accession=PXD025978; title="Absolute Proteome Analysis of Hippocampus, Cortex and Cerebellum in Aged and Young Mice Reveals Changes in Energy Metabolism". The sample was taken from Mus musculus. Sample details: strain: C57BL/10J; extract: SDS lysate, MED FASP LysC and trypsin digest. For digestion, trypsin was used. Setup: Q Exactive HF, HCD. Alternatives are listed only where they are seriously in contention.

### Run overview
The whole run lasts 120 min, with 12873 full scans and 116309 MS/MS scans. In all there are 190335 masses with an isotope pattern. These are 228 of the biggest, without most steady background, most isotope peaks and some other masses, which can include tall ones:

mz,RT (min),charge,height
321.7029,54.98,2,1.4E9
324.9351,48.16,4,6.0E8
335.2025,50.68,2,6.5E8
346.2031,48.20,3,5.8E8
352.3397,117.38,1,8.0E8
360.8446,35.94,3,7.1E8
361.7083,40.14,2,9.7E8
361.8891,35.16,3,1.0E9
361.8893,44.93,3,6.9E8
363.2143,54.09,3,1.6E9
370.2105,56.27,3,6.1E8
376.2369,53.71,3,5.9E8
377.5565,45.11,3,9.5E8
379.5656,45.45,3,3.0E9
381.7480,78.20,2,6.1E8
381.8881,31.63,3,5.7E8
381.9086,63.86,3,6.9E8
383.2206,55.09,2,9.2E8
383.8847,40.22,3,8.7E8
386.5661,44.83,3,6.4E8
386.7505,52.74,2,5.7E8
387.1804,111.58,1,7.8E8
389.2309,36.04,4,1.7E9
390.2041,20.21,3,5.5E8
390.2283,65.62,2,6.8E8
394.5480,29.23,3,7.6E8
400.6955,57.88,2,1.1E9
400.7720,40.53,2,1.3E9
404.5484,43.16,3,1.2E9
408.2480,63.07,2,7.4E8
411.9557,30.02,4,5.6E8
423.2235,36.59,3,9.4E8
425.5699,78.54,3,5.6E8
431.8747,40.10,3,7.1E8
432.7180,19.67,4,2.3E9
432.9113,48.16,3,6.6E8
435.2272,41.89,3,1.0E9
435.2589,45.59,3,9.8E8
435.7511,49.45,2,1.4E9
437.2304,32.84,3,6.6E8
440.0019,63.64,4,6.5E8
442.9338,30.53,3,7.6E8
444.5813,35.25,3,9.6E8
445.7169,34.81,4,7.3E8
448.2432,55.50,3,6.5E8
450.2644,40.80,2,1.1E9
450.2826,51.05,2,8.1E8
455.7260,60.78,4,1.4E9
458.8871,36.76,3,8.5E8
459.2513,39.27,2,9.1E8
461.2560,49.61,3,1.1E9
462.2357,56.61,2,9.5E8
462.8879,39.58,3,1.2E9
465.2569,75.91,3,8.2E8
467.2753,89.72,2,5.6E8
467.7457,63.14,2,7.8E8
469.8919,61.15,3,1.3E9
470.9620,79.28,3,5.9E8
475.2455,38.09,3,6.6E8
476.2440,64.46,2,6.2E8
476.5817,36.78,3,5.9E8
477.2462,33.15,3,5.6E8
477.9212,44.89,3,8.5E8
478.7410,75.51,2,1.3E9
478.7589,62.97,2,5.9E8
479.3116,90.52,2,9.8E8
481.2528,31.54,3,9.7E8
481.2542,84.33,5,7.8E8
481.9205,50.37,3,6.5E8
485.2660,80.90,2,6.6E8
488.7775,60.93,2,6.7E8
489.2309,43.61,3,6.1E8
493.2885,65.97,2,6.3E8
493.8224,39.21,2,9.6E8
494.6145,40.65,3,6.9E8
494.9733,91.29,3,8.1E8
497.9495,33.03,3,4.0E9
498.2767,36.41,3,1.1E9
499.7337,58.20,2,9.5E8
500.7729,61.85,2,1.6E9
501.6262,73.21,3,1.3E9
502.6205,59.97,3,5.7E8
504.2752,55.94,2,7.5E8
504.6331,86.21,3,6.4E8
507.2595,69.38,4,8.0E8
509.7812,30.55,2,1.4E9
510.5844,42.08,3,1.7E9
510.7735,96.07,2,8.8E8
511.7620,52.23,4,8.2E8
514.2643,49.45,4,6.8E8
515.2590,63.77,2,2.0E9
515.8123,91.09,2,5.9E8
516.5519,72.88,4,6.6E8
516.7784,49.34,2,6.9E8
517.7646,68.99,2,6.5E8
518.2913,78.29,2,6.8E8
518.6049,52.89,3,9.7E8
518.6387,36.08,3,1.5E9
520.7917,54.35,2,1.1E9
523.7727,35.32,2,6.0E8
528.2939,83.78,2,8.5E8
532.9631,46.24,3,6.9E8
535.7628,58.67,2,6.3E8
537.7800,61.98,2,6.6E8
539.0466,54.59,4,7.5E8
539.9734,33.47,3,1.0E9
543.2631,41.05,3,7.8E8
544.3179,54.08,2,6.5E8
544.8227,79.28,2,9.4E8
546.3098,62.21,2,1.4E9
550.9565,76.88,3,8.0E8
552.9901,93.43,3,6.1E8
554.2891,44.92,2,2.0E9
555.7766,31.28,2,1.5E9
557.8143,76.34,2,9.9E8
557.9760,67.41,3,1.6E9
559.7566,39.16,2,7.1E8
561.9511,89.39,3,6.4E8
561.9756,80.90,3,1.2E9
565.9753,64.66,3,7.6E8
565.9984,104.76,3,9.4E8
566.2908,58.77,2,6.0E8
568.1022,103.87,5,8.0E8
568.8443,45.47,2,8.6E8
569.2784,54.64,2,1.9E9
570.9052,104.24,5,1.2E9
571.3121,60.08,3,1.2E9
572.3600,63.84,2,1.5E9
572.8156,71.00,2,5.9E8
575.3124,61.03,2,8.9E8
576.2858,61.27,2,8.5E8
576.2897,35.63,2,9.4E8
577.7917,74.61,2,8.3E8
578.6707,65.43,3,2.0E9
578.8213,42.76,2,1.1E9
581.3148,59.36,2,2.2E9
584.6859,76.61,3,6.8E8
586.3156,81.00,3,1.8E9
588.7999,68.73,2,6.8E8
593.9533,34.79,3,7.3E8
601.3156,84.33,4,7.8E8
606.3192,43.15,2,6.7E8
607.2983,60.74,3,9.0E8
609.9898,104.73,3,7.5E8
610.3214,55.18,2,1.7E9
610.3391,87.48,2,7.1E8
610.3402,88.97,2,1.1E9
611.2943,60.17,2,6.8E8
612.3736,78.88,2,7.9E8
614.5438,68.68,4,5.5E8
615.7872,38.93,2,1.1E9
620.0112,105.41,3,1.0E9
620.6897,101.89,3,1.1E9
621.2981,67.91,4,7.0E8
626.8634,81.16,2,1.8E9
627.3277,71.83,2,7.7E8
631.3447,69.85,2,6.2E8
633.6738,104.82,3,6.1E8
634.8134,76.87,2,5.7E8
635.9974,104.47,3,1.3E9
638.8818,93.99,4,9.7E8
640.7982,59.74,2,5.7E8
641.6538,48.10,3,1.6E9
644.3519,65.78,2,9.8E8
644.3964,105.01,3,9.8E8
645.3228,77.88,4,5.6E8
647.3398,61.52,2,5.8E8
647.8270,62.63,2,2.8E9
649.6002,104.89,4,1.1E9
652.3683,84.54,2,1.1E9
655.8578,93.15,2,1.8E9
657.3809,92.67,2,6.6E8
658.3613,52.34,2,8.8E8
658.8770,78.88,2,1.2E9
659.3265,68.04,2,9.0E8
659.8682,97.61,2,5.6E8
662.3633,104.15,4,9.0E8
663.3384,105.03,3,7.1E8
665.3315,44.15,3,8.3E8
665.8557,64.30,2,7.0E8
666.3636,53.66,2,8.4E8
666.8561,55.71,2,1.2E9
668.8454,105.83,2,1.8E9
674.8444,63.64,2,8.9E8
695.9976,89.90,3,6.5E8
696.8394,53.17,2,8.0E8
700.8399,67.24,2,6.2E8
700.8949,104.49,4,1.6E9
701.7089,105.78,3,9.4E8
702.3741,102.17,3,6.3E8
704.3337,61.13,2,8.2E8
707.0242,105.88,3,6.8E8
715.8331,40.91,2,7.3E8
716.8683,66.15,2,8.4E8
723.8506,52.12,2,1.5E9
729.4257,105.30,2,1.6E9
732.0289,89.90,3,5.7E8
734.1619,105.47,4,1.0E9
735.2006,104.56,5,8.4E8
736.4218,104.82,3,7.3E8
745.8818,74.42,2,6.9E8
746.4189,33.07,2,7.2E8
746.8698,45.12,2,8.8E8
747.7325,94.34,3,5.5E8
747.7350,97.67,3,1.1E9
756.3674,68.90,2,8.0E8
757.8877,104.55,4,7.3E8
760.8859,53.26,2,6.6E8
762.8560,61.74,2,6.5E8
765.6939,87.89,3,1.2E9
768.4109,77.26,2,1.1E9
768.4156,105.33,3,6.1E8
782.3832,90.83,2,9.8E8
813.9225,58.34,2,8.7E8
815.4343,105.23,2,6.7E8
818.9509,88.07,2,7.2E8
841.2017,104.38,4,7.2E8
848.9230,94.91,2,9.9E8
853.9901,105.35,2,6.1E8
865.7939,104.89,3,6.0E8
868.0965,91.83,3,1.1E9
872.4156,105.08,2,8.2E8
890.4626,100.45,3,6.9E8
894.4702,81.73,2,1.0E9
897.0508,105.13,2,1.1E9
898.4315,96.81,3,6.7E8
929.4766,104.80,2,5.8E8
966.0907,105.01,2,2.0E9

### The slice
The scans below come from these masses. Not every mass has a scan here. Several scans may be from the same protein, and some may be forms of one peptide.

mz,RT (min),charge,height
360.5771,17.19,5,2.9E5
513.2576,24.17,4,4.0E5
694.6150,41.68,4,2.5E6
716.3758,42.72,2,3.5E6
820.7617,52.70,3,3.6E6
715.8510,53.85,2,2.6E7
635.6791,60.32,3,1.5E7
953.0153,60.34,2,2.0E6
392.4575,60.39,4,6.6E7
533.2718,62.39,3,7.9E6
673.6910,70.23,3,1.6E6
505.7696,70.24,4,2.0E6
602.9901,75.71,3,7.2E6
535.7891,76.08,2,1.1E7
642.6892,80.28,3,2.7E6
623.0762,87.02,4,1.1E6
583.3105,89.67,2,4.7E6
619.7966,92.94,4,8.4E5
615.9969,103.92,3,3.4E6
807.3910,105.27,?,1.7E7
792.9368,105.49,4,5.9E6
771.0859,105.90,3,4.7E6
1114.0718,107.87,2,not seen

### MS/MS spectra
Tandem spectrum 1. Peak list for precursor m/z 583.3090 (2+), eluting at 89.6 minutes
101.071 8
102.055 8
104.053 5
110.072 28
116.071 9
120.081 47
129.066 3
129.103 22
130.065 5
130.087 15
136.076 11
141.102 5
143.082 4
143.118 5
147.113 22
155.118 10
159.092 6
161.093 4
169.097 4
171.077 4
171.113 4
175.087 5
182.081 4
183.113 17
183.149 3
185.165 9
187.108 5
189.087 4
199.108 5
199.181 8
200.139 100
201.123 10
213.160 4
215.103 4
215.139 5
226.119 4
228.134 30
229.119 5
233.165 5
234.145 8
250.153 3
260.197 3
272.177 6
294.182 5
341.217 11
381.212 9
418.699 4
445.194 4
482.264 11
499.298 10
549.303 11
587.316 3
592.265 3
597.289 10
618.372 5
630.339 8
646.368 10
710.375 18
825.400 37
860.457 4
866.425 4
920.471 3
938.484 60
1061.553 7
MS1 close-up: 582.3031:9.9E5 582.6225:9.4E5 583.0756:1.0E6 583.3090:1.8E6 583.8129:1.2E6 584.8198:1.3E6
Ions assigned: 147.113 [y1] | 234.145 [y2] | 381.212 [y3] | 482.264 [y4] | 597.289 [y5] | 710.375 [y6] | 825.400 [y7] | 938.484 [y8] | 228.134 [b2] | 341.217 [b3] | 129.103 [y1-H2O] | 130.087 [y1-NH3] | 920.471 [y8-H2O] | 200.139 [a2] | 201.123 [internal LD-CO] | 229.119 [internal LD] | 445.194 [internal DLDT] | 120.081 [imm F]
Plausible peptides:
1. NLLDLDTFSK (confidence 99%)
Source protein: Copine-9 (Cpne9, Q1RLL3)

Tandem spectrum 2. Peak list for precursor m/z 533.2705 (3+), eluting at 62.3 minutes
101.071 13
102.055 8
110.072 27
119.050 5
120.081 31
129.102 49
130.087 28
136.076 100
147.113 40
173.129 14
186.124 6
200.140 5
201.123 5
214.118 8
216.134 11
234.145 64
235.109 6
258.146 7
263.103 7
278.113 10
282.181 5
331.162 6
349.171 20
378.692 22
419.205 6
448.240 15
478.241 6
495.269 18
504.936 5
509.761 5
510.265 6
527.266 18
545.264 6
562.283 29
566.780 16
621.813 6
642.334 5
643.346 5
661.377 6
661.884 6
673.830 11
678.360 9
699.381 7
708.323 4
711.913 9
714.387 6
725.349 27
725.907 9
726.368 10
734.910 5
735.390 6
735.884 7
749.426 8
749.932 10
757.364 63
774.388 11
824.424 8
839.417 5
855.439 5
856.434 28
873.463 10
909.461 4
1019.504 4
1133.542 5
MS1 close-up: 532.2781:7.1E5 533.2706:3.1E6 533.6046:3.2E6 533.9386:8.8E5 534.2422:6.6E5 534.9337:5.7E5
Ions assigned: 147.113 [y1] | 234.145 [y2] | 349.171 [y3] | 448.240 [y4] | 562.283 [y5] | 725.349 [y6] | 824.424 [y7] | 621.813 [y10++] | 678.360 [y11++] | 774.388 [b6] | 873.463 [b7] | 129.102 [y1-H2O] | 130.087 [y1-NH3] | 216.134 [y2-H2O] | 331.162 [y3-H2O] | 545.264 [y5-NH3] | 708.323 [y6-NH3] | 726.368 [y12-H2O++] | 495.269 [b4-NH3] | 642.334 [b5-NH3] | 757.364 [b6-NH3] | 378.692 [b6-H2O++] | 855.439 [b7-H2O] | 856.434 [b7-NH3] | 1019.504 [b8-NH3] | 509.761 [b8-H2O++] | 1133.542 [b9-NH3] | 566.780 [b9-H2O++] | 673.830 [b11-H2O++] | 101.071 [a1] | 527.266 [prec-H2O+++] | 186.124 [internal NV-CO] | 214.118 [internal NV] | 235.109 [internal FD-CO] | 263.103 [internal FD] | 278.113 [internal YN] | 419.205 [internal RFD] | 120.081 [imm F] | 136.076 [imm Y] | 510.265 [b8-H2O++ isotope]
Plausible peptides:
1. QNLRFDVYNVDSK (confidence 99%)
Source protein: Copine-9 (Cpne9, Q1RLL3)

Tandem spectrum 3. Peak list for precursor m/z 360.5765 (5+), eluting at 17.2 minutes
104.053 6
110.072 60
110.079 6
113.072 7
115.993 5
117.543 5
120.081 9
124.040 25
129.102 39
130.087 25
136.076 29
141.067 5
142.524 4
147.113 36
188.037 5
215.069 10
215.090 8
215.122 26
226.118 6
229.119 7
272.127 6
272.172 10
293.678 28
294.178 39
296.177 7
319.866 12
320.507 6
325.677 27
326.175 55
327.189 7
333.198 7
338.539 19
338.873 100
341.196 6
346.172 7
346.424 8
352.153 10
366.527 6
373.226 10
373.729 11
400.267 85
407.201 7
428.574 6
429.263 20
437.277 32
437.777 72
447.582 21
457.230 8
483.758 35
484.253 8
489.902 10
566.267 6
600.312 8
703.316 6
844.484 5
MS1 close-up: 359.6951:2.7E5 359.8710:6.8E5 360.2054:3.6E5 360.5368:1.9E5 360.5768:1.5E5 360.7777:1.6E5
Ions assigned: nothing assigned
Plausible peptides: none found

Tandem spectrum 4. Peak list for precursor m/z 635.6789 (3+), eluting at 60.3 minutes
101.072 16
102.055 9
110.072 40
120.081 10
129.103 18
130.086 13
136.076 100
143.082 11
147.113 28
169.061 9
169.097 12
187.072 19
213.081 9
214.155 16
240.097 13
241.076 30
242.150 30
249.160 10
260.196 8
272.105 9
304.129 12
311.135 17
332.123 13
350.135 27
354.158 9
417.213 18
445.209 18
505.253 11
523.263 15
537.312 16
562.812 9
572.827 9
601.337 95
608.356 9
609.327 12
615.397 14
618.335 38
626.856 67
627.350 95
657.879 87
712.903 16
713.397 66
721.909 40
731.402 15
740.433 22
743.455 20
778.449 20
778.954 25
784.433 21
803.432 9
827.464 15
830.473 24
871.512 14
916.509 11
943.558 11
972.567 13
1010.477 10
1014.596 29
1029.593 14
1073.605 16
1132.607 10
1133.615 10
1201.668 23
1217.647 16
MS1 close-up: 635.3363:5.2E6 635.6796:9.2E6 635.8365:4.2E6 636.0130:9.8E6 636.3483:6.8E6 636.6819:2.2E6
Ions assigned: 147.113 [y1] | 260.196 [y2] | 615.397 [y5] | 743.455 [y6] | 871.512 [y7] | 972.567 [y8] | 1073.605 [y9] | 537.312 [y9++] | 572.827 [y10++] | 1201.668 [y11] | 601.337 [y11++] | 657.879 [y12++] | 721.909 [y13++] | 778.449 [y14++] | 187.072 [b2] | 350.135 [b3] | 129.103 [y1-H2O] | 130.086 [y1-NH3] | 712.903 [y13-H2O++] | 713.397 [y13-NH3++] | 169.061 [b2-H2O] | 332.123 [b3-H2O] | 445.209 [b4-H2O] | 102.055 [a1] | 214.155 [internal LQ-CO] | 242.150 [internal LQ] | 101.072 [imm Q] | 136.076 [imm Y] | 778.954 [y14++ isotope]
Plausible peptides:
1. EGYLQIGATTQQAQRLK (confidence 99%)
Source protein: Carboxylesterase 1C (Ces1c, P23953)

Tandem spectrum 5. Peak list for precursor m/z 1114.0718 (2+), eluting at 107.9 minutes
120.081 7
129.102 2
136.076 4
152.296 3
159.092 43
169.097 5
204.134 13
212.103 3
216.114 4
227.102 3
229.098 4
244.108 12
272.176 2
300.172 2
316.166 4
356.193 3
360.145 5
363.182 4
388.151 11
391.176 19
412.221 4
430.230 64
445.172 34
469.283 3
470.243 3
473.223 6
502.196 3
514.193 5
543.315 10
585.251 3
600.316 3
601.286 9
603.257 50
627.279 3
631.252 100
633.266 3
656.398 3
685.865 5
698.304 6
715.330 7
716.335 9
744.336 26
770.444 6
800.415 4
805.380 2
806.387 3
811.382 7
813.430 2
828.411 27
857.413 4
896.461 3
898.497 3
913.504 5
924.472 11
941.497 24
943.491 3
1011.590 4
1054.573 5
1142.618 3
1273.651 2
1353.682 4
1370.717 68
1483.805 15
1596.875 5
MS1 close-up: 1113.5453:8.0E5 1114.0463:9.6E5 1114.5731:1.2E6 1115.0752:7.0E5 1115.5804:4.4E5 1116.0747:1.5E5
Ions assigned: 204.134 [y2] | 430.230 [y4] | 543.315 [y5] | 656.398 [y6] | 770.444 [y7] | 898.497 [y8] | 1011.590 [y9] | 1142.618 [y10] | 1273.651 [y11] | 1370.717 [y12] | 685.865 [y12++] | 1483.805 [y13] | 1596.875 [y14] | 388.151 [b3] | 445.172 [b4] | 631.252 [b5] | 744.336 [b6] | 857.413 [b7] | 129.102 [y1-H2O] | 412.221 [y4-H2O] | 1353.682 [y12-NH3] | 603.257 [a5] | 216.114 [internal GW-CO] | 227.102 [internal PE] | 244.108 [internal GW] | 272.176 [internal WI-CO] | 300.172 [internal WI] | 356.193 [internal LQN] | 391.176 [internal FGW] | 473.223 [internal IPMM] | 601.286 [internal PMMLQ] | 715.330 [internal PMMLQN] | 120.081 [imm F] | 159.092 [imm W]
Plausible peptides:
1. [Gln->pyro-Glu]-QEFGWIIPMMLQNLLPEGK (confidence 99%)
Source protein: Carboxylesterase 1C (Ces1c, P23953)

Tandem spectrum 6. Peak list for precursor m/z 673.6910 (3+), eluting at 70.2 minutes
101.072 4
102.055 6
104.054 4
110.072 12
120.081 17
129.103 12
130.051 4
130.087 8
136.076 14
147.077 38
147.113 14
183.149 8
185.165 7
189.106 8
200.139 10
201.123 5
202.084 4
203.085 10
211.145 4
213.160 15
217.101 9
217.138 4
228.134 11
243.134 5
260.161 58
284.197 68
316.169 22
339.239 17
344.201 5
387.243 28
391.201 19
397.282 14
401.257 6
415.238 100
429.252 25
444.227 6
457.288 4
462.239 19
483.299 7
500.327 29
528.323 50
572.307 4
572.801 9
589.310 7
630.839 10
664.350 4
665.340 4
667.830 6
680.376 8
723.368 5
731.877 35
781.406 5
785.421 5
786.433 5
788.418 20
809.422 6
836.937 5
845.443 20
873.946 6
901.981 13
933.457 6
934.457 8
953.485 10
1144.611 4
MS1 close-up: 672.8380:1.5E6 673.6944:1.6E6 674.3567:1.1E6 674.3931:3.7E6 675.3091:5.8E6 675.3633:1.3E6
Ions assigned: 147.113 [y1] | 630.839 [y12++] | 680.376 [y13++] | 731.877 [y14++] | 788.418 [y15++] | 845.443 [y16++] | 901.981 [y17++] | 953.485 [y18++] | 217.101 [b2] | 444.227 [b4] | 129.103 [y1-H2O] | 130.087 [y1-NH3] | 200.139 [y2-H2O] | 201.123 [y2-NH3] | 528.323 [y5-H2O] | 723.368 [y14-NH3++] | 189.106 [a2] | 316.169 [internal ICV] | 102.055 [imm E]
Plausible peptides:
1. LCLNICVGESGDRLTRAAK (confidence 90%)
Source protein: Large ribosomal subunit protein uL5 (Rpl11, Q9CXW4)

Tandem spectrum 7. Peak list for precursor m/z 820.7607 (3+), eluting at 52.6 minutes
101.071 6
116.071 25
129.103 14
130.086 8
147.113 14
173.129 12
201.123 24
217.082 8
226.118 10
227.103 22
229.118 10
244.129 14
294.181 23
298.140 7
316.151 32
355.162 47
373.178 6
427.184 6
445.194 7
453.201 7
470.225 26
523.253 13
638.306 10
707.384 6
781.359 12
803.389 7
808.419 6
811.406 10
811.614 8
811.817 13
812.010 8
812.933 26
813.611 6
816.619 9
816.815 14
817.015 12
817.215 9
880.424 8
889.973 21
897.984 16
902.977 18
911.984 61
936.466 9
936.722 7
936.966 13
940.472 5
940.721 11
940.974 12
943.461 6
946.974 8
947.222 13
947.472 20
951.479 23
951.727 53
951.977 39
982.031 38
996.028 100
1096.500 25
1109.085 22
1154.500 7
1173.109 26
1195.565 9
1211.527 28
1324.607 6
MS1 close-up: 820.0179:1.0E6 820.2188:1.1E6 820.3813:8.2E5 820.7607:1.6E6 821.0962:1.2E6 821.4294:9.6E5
Ions assigned: 116.071 [y1] | 244.129 [y2] | 470.225 [y4] | 707.384 [b13++] | 812.933 [b15++] | 911.984 [b17++] | 996.028 [b19++] | 1109.085 [b21++] | 1173.109 [b22++] | 226.118 [y2-H2O] | 227.103 [y2-NH3] | 355.162 [y3-H2O] | 453.201 [y4-NH3] | 523.253 [y5-H2O] | 902.977 [b17-H2O++] | 201.123 [internal DI-CO] | 229.118 [internal DI] | 298.140 [internal APE] | 101.071 [imm Q]
Plausible peptides:
1. TRDIQPRPPPPASPNPTPAPEQP (confidence 90%)
Source protein: a variant or close relative of Copine-9 (Cpne9, Q1RLL3)

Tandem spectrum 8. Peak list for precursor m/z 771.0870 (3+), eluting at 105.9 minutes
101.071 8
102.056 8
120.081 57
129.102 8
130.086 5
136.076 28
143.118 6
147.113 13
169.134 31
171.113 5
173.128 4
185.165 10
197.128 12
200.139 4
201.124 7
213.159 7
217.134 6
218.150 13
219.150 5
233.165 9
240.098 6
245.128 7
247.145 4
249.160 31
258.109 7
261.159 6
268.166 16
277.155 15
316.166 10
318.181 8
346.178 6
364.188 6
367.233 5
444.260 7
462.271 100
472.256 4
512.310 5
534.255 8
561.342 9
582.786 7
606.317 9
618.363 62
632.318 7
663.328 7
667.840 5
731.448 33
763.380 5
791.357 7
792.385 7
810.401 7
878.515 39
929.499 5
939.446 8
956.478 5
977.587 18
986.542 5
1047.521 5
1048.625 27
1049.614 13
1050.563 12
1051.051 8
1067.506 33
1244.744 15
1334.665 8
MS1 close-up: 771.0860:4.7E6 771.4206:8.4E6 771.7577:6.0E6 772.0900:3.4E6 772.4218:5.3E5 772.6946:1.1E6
Ions assigned: 147.113 [y1] | 218.150 [y2] | 462.271 [y4] | 561.342 [y5] | 618.363 [y6] | 731.448 [y7] | 878.515 [y8] | 977.587 [y9] | 1048.625 [y10] | 1244.744 [y12] | 277.155 [b2] | 364.188 [b3] | 606.317 [b5] | 663.328 [b6] | 810.401 [b7] | 939.446 [b8] | 1067.506 [b9] | 1334.665 [b12] | 129.102 [y1-H2O] | 130.086 [y1-NH3] | 200.139 [y2-H2O] | 201.124 [y2-NH3] | 444.260 [y4-H2O] | 346.178 [b3-H2O] | 792.385 [b7-H2O] | 249.160 [a2] | 143.118 [internal VA-CO] | 169.134 [internal PV-CO] | 171.113 [internal VA] | 197.128 [internal PV] | 217.134 [internal PF-CO] | 219.150 [internal VF-CO] | 233.165 [internal FL-CO] | 240.098 [internal EQ-H2O] | 245.128 [internal PF] | 247.145 [internal VF] | 258.109 [internal EQ] | 261.159 [internal FL] | 268.166 [internal PVA] | 316.166 [internal PFA] | 318.181 [internal AVF] | 367.233 [internal PVAV] | 101.071 [imm Q] | 102.056 [imm E] | 120.081 [imm F] | 136.076 [imm Y]
Plausible peptides:
1. YISLEGFEQPVAVFLGVPFAK (confidence 99%)
Source protein: Carboxylesterase 1C (Ces1c, P23953)

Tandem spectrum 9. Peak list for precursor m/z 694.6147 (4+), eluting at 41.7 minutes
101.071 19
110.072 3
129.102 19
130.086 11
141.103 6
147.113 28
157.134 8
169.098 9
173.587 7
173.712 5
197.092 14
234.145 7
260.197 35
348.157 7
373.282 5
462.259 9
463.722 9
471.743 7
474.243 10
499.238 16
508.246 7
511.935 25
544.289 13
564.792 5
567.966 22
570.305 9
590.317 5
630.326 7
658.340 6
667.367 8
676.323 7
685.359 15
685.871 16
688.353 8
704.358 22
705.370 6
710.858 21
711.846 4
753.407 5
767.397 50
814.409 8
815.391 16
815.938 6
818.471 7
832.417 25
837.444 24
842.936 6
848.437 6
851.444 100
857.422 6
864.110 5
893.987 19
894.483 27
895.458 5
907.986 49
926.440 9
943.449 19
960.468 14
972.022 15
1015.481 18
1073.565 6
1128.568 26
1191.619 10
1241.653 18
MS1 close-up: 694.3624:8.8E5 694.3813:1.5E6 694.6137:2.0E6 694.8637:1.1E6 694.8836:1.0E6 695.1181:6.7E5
Ions assigned: 147.113 [y1] | 260.197 [y2] | 462.259 [y4] | 590.317 [y5] | 704.358 [y6] | 832.417 [y7] | 960.468 [y8] | 1073.565 [y9] | 1241.653 [y11] | 864.110 [y23+++] | 710.858 [b13++] | 474.243 [b13+++] | 767.397 [b14++] | 511.935 [b14+++] | 544.289 [b15+++] | 851.444 [b16++] | 567.966 [b16+++] | 907.986 [b17++] | 972.022 [b18++] | 129.102 [y1-H2O] | 130.086 [y1-NH3] | 814.409 [y7-H2O] | 815.391 [y7-NH3] | 943.449 [y8-NH3] | 471.743 [y8-H2O++] | 842.936 [b16-NH3++] | 1191.619 [b22-H2O++] | 157.134 [a2] | 141.103 [internal PA-CO] | 169.098 [internal PA] | 101.071 [imm Q] | 110.072 [imm H]
Plausible peptides:
1. ALERHQGGASRQELPALQQNQSDLK isolated at M+1 (confidence 99%)
Source protein: Actin cross-linking family 7 (Macf1, B1ARU4)

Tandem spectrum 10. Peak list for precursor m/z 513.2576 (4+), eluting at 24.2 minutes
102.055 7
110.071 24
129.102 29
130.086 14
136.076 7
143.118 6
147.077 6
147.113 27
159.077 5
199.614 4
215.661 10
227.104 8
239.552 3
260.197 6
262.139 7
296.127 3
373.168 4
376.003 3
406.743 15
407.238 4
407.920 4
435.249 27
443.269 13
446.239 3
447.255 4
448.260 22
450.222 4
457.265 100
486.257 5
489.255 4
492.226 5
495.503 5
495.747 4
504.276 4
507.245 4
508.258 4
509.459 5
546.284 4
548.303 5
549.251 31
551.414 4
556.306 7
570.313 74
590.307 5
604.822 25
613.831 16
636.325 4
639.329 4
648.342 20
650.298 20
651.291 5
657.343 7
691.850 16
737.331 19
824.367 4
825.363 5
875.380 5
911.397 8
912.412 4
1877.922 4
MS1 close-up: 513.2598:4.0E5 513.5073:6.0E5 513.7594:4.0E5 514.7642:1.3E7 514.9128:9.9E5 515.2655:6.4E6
Ions assigned: 147.113 [y1] | 262.139 [y2] | 492.226 [y4] | 549.251 [y5] | 650.298 [y6] | 737.331 [y7] | 824.367 [y8] | 911.397 [y9] | 406.743 [b7++] | 457.265 [b8++] | 570.313 [b10++] | 613.831 [b11++] | 657.343 [b12++] | 129.102 [y1-H2O] | 130.086 [y1-NH3] | 373.168 [y3-H2O] | 448.260 [b8-H2O++] | 604.822 [b11-H2O++] | 648.342 [b12-H2O++] | 691.850 [b13-H2O++] | 159.077 [internal TG] | 227.104 [internal PE] | 102.055 [imm E]
Plausible peptides:
1. RSRLTPTTPESSSTGTEDK (confidence 99%)
Source protein: Sequestosome-1 (Sqstm1, Q64337)

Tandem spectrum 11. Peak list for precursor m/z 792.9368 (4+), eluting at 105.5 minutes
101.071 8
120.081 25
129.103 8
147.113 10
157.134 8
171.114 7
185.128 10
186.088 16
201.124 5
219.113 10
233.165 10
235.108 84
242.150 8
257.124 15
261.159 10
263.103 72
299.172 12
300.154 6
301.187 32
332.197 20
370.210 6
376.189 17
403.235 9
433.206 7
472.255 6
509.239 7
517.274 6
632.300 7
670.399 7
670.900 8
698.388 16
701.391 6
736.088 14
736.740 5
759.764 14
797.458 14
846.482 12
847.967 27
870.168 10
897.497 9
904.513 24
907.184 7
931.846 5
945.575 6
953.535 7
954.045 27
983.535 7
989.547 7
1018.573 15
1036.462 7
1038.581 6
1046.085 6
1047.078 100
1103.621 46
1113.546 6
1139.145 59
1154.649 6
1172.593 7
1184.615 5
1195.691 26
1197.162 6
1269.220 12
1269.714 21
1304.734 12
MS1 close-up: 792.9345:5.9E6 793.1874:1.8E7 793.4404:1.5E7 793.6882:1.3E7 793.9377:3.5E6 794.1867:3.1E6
Ions assigned: 147.113 [y1] | 301.187 [y3] | 847.967 [y17++] | 904.513 [y18++] | 954.045 [y19++] | 1018.573 [y20++] | 1047.078 [y21++] | 698.388 [y21+++] | 1103.621 [y22++] | 736.088 [y22+++] | 1139.145 [y23++] | 759.764 [y23+++] | 1195.691 [y24++] | 797.458 [y24+++] | 1269.220 [y25++] | 846.482 [y25+++] | 1304.734 [y26++] | 870.168 [y26+++] | 931.846 [y28+++] | 263.103 [b2] | 376.189 [b3] | 433.206 [b4] | 632.300 [b6] | 129.103 [y1-H2O] | 1038.581 [y21-NH3++] | 235.108 [a2] | 157.134 [internal LA-CO] | 171.114 [internal LG] | 185.128 [internal LA] | 186.088 [internal GQ] | 219.113 [internal AF] | 233.165 [internal FL-CO] | 242.150 [internal ALG] | 257.124 [internal GQA] | 261.159 [internal FL] | 299.172 [internal LGQ] | 300.154 [internal LGE] | 332.197 [internal AFL] | 370.210 [internal LGQA] | 403.235 [internal AFLA] | 472.255 [internal SRVE] | 101.071 [imm Q] | 120.081 [imm F] | 1269.714 [y25++ isotope]
Plausible peptides:
1. DFLGQAFLALGEVIGGQGSRVERPLTGVPGK (confidence 99%)
Source protein: Copine-9 (Cpne9, Q1RLL3)

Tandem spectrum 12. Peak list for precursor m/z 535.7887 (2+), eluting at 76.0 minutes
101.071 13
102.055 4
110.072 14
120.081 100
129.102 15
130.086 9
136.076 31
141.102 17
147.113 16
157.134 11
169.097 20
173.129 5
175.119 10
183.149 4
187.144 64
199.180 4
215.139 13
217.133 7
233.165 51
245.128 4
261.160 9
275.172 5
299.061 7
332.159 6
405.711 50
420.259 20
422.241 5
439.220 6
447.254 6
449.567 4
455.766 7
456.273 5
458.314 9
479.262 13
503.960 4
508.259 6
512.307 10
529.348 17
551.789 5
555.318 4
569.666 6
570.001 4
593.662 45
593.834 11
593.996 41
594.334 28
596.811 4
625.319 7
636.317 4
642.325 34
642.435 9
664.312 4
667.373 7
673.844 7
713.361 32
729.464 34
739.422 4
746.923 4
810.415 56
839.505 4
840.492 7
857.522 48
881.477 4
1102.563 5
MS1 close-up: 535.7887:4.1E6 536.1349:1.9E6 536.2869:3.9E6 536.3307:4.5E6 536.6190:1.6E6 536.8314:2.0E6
Ions assigned: 147.113 [y1] | 275.172 [y3] | 422.241 [y4] | 479.262 [y5] | 642.325 [y6] | 713.361 [y7] | 810.415 [y8] | 405.711 [y8++] | 261.160 [b2] | 129.102 [y1-H2O] | 130.086 [y1-NH3] | 233.165 [a2] | 141.102 [internal PA-CO] | 169.097 [internal PA] | 217.133 [internal FP-CO] | 245.128 [internal FP] | 332.159 [internal PAY] | 120.081 [imm F] | 136.076 [imm Y]
Plausible peptides:
1. LFPAYGFGAK (confidence 99%)
Source protein: Copine-9 (Cpne9, Q1RLL3)

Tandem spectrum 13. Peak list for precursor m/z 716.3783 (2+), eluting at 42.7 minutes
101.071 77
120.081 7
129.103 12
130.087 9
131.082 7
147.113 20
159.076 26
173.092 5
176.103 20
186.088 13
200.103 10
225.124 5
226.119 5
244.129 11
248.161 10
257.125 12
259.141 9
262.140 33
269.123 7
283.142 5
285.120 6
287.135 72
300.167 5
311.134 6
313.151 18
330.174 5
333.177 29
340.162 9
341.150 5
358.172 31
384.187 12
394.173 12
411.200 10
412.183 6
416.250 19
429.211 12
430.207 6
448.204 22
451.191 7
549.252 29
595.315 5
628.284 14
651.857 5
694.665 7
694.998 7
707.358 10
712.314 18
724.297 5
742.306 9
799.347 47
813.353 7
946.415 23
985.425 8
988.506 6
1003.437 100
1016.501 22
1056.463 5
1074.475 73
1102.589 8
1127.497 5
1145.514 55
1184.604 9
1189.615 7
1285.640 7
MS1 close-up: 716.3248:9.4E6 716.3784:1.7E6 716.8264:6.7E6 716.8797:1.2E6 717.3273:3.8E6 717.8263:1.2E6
Ions assigned: 147.113 [y1] | 248.161 [y2] | 416.250 [y4] | 1102.589 [y11] | 1189.615 [y12] | 595.315 [y12++] | 651.857 [y13++] | 1016.501 [b10] | 1184.604 [b12] | 1285.640 [b13] | 129.103 [y1-H2O] | 130.087 [y1-NH3] | 225.124 [b2-H2O] | 988.506 [a10]
Plausible peptides:
1. [Acetyl]-SLSGASERSVPATK (confidence 90%)
Source protein: Copine-9 (Cpne9, Q1RLL3)

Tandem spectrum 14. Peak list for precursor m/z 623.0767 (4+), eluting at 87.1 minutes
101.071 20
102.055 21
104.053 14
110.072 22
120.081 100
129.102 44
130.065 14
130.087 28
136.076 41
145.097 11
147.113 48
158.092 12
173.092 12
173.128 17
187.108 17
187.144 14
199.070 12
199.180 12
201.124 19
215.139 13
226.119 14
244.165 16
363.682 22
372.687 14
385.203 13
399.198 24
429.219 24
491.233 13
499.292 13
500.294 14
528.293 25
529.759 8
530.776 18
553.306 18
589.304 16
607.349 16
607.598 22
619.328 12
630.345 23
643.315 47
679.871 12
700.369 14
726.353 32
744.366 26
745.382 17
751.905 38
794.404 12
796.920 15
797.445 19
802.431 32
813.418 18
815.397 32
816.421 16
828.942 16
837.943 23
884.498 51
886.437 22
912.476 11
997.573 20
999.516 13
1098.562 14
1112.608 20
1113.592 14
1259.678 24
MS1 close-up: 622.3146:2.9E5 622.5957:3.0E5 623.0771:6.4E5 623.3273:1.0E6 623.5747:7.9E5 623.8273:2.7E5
Ions assigned: nothing assigned
Plausible peptides: unidentified

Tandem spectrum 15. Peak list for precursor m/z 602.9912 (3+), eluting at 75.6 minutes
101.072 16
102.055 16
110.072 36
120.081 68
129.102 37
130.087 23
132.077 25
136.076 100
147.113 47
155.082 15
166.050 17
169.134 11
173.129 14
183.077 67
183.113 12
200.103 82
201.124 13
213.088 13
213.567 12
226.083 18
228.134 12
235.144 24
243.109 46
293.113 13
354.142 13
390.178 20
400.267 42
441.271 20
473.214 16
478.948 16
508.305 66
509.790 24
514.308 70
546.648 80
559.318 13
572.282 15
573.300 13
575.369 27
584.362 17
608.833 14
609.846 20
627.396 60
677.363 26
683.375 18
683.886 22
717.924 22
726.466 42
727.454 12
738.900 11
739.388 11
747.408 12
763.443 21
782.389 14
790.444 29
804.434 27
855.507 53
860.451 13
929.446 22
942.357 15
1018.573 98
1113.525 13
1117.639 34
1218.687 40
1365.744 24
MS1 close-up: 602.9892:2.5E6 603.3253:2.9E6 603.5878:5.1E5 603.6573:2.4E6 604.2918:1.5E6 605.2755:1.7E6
Ions assigned: 147.113 [y1] | 400.267 [y3] | 514.308 [y4] | 627.396 [y5] | 726.466 [y6] | 855.507 [y7] | 1018.573 [y8] | 509.790 [y8++] | 1117.639 [y9] | 559.318 [y9++] | 1218.687 [y10] | 609.846 [y10++] | 1365.744 [y11] | 683.375 [y11++] | 747.408 [y12++] | 804.434 [y13++] | 200.103 [b2] | 129.102 [y1-H2O] | 130.087 [y1-NH3] | 738.900 [y12-NH3++] | 183.077 [b2-NH3] | 173.129 [internal TV-CO] | 183.113 [internal TV-H2O] | 201.124 [internal TV] | 228.134 [internal LN] | 243.109 [internal QN] | 293.113 [internal YE] | 390.178 [internal NQF] | 101.072 [imm Q] | 102.055 [imm E] | 120.081 [imm F] | 136.076 [imm Y]
Plausible peptides:
1. AQNQFTVYEVLNPRK (confidence 99%)
Source protein: Copine-9 (Cpne9, Q1RLL3)

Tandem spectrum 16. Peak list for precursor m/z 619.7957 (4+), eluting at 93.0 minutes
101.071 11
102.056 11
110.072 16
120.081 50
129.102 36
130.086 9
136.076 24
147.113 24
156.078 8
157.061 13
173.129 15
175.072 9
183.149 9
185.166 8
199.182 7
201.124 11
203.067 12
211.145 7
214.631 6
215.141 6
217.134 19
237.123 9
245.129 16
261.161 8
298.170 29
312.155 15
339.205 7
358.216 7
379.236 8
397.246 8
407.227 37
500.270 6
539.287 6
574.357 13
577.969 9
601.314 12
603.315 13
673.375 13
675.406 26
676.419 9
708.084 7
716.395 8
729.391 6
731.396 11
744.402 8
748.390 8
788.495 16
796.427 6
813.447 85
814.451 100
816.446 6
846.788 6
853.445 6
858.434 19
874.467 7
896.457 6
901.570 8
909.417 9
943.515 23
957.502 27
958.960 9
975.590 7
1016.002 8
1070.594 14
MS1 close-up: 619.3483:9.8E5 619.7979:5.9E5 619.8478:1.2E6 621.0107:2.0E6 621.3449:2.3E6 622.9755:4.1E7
Ions assigned: 147.113 [y1] | 500.270 [y4] | 601.314 [y5] | 748.390 [y6] | 909.417 [y15++] | 958.960 [y16++] | 203.067 [b2] | 129.102 [y1-H2O] | 130.086 [y1-NH3] | 175.072 [a2] | 102.056 [imm E] | 110.072 [imm H] | 120.081 [imm F] | 136.076 [imm Y]
Plausible peptides:
1. SDPFLVFYRSNEDGTFTICHK (confidence 90%)
Source protein: Copine-9 (Cpne9, Q1RLL3) (or a close relative)

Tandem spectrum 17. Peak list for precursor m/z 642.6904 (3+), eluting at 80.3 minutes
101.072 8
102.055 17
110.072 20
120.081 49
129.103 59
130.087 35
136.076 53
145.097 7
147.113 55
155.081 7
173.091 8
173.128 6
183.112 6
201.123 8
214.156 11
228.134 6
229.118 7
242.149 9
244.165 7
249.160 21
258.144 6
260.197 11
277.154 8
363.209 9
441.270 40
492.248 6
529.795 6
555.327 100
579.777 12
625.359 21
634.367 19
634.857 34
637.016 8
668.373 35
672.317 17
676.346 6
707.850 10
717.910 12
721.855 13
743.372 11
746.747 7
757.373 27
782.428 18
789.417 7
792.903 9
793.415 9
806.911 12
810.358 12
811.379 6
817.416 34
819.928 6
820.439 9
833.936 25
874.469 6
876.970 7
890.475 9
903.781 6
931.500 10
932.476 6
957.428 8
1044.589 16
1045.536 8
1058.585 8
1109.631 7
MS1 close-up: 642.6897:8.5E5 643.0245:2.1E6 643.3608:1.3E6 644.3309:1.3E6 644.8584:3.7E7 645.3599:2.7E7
Ions assigned: 147.113 [y1] | 260.197 [y2] | 363.209 [y3] | 492.248 [y4] | 817.416 [y7] | 1045.536 [y9] | 441.270 [b7++] | 1109.631 [b9] | 555.327 [b9++] | 668.373 [b11++] | 717.910 [b12++] | 782.428 [b13++] | 833.936 [b14++] | 890.475 [b15++] | 129.103 [y1-H2O] | 130.087 [y1-NH3] | 876.970 [y15-NH3++] | 120.081 [b2-NH3++] | 637.016 [prec-NH3+++] | 201.123 [internal LD-CO] | 214.156 [internal QL-CO] | 229.118 [internal LD] | 242.149 [internal QL] | 101.072 [imm Q] | 102.055 [imm E]
Plausible peptides:
1. RVRQLLDLDPEVECLK (confidence 90%)
Source protein: Golgi phosphoprotein 3 (Golph3, Q9CRA5)

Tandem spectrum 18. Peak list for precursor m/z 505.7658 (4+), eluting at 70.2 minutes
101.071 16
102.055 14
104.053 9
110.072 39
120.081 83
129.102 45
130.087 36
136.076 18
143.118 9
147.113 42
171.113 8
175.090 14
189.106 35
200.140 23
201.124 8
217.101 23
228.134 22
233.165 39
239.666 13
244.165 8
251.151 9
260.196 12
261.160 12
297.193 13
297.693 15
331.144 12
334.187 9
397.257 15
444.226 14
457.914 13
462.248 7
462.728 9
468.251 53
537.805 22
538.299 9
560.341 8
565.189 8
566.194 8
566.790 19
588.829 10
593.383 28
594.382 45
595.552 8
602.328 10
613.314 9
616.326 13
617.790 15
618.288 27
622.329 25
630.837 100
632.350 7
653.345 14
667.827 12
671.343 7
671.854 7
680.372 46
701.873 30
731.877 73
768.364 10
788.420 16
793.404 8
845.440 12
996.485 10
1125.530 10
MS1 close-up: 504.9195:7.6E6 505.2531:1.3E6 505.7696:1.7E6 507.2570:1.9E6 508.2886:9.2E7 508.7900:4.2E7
Ions assigned: 147.113 [y1] | 537.805 [y10++] | 602.328 [y11++] | 630.837 [y12++] | 680.372 [y13++] | 731.877 [y14++] | 788.420 [y15++] | 845.440 [y16++] | 217.101 [b2] | 444.226 [b4] | 129.102 [y1-H2O] | 130.087 [y1-NH3] | 200.140 [y2-H2O] | 201.124 [y2-NH3] | 622.329 [y12-NH3++] | 671.854 [y13-NH3++] | 189.106 [a2] | 331.144 [internal CLN] | 102.055 [imm E]
Plausible peptides:
1. LCLNICVGESGDRLTRAAK isolated at M+1 (confidence 85%)
2. LCLN[Deamidated]ICVGESGDRLTRAAK (confidence 5%)
The 1 Da shift has two readings: isotope or deamidation.
Source protein: Large ribosomal subunit protein uL5 (Rpl11, Q9CXW4)

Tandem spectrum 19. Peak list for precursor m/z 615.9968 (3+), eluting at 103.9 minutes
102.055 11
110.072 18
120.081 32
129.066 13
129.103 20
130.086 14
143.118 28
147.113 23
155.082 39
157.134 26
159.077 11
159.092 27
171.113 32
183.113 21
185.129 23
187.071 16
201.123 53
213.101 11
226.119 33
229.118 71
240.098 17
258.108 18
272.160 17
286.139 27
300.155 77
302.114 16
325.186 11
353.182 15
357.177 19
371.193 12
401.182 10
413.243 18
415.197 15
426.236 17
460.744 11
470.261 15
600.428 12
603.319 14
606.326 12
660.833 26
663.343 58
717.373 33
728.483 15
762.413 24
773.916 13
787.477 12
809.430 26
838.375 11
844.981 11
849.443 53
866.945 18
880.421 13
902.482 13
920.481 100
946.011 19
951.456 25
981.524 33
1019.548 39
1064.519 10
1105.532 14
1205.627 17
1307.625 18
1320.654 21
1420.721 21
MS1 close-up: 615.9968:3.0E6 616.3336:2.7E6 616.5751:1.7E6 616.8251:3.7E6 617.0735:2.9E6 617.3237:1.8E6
Ions assigned: 147.113 [y1] | 606.326 [y5] | 663.343 [y6] | 762.413 [y7] | 849.443 [y8] | 920.481 [y9] | 460.744 [y9++] | 1019.548 [y10] | 1205.627 [y11] | 603.319 [y11++] | 1320.654 [y12] | 660.833 [y12++] | 717.373 [y13++] | 773.916 [y14++] | 809.430 [y15++] | 866.945 [y16++] | 229.118 [b2] | 300.155 [b3] | 413.243 [b4] | 129.103 [y1-H2O] | 130.086 [y1-NH3] | 201.123 [a2] | 272.160 [a3] | 143.118 [internal VA-CO] | 157.134 [internal AL-CO] | 159.077 [internal AS] | 171.113 [internal VA] | 185.129 [internal AL] | 187.071 [internal DA] | 302.114 [internal DW] | 401.182 [internal DWV] | 415.197 [internal LDW] | 102.055 [imm E] | 159.092 [imm W]
Plausible peptides:
1. IDALLDWVASVGSSERK (confidence 99%)
Source protein: Actin cross-linking family 7 (Macf1, B1ARU4)

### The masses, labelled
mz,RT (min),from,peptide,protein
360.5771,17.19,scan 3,unassigned,-
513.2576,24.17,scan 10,RSRLTPTTPESSSTGTEDK,Sqstm1
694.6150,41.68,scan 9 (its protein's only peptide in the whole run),ALERHQGGASRQELPALQQNQSDLK isolated at M+1,Macf1 (rests on one peptide)
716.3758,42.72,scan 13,[Acetyl]-SLSGASERSVPATK,Cpne9
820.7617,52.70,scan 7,TRDIQPRPPPPASPNPTPAPEQP,a variant or close relative of Cpne9
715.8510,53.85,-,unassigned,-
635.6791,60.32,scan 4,EGYLQIGATTQQAQRLK,Ces1c
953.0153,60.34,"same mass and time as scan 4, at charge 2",EGYLQIGATTQQAQRLK,Ces1c
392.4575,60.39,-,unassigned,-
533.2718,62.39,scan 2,QNLRFDVYNVDSK,Cpne9
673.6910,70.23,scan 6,LCLNICVGESGDRLTRAAK,Rpl11
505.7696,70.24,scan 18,LCLNICVGESGDRLTRAAK isolated at M+1,Rpl11
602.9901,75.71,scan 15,AQNQFTVYEVLNPRK,Cpne9
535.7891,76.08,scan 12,LFPAYGFGAK,Cpne9
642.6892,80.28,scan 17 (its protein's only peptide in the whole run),RVRQLLDLDPEVECLK,Golph3 (rests on one peptide)
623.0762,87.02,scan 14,unassigned,-
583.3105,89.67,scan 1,NLLDLDTFSK,Cpne9
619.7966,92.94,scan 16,SDPFLVFYRSNEDGTFTICHK,Cpne9 (or a close relative)
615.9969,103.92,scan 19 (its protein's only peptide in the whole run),IDALLDWVASVGSSERK,Macf1 (rests on one peptide)
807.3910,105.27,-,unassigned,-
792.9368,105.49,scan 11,DFLGQAFLALGEVIGGQGSRVERPLTGVPGK,Cpne9
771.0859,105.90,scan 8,YISLEGFEQPVAVFLGVPFAK,Ces1c
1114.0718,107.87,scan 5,[Gln->pyro-Glu]-QEFGWIIPMMLQNLLPEGK,Ces1c

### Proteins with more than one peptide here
- Scans 1, 2, 7, 11, 12, 13, 15 and 16: 8 peptides of Copine-9 (Cpne9, Q1RLL3) or of its close relatives.
- Scans 4, 5 and 8: 3 peptides of Carboxylesterase 1C (Ces1c, P23953). These scans cover residues 37-57, 341-359 and 511-527 of its 554 residues.
- Scans 9 and 19: 2 peptides of Actin cross-linking family 7 (Macf1, B1ARU4). These scans cover residues 3596-3620 and 3712-3728 of its 7355 residues.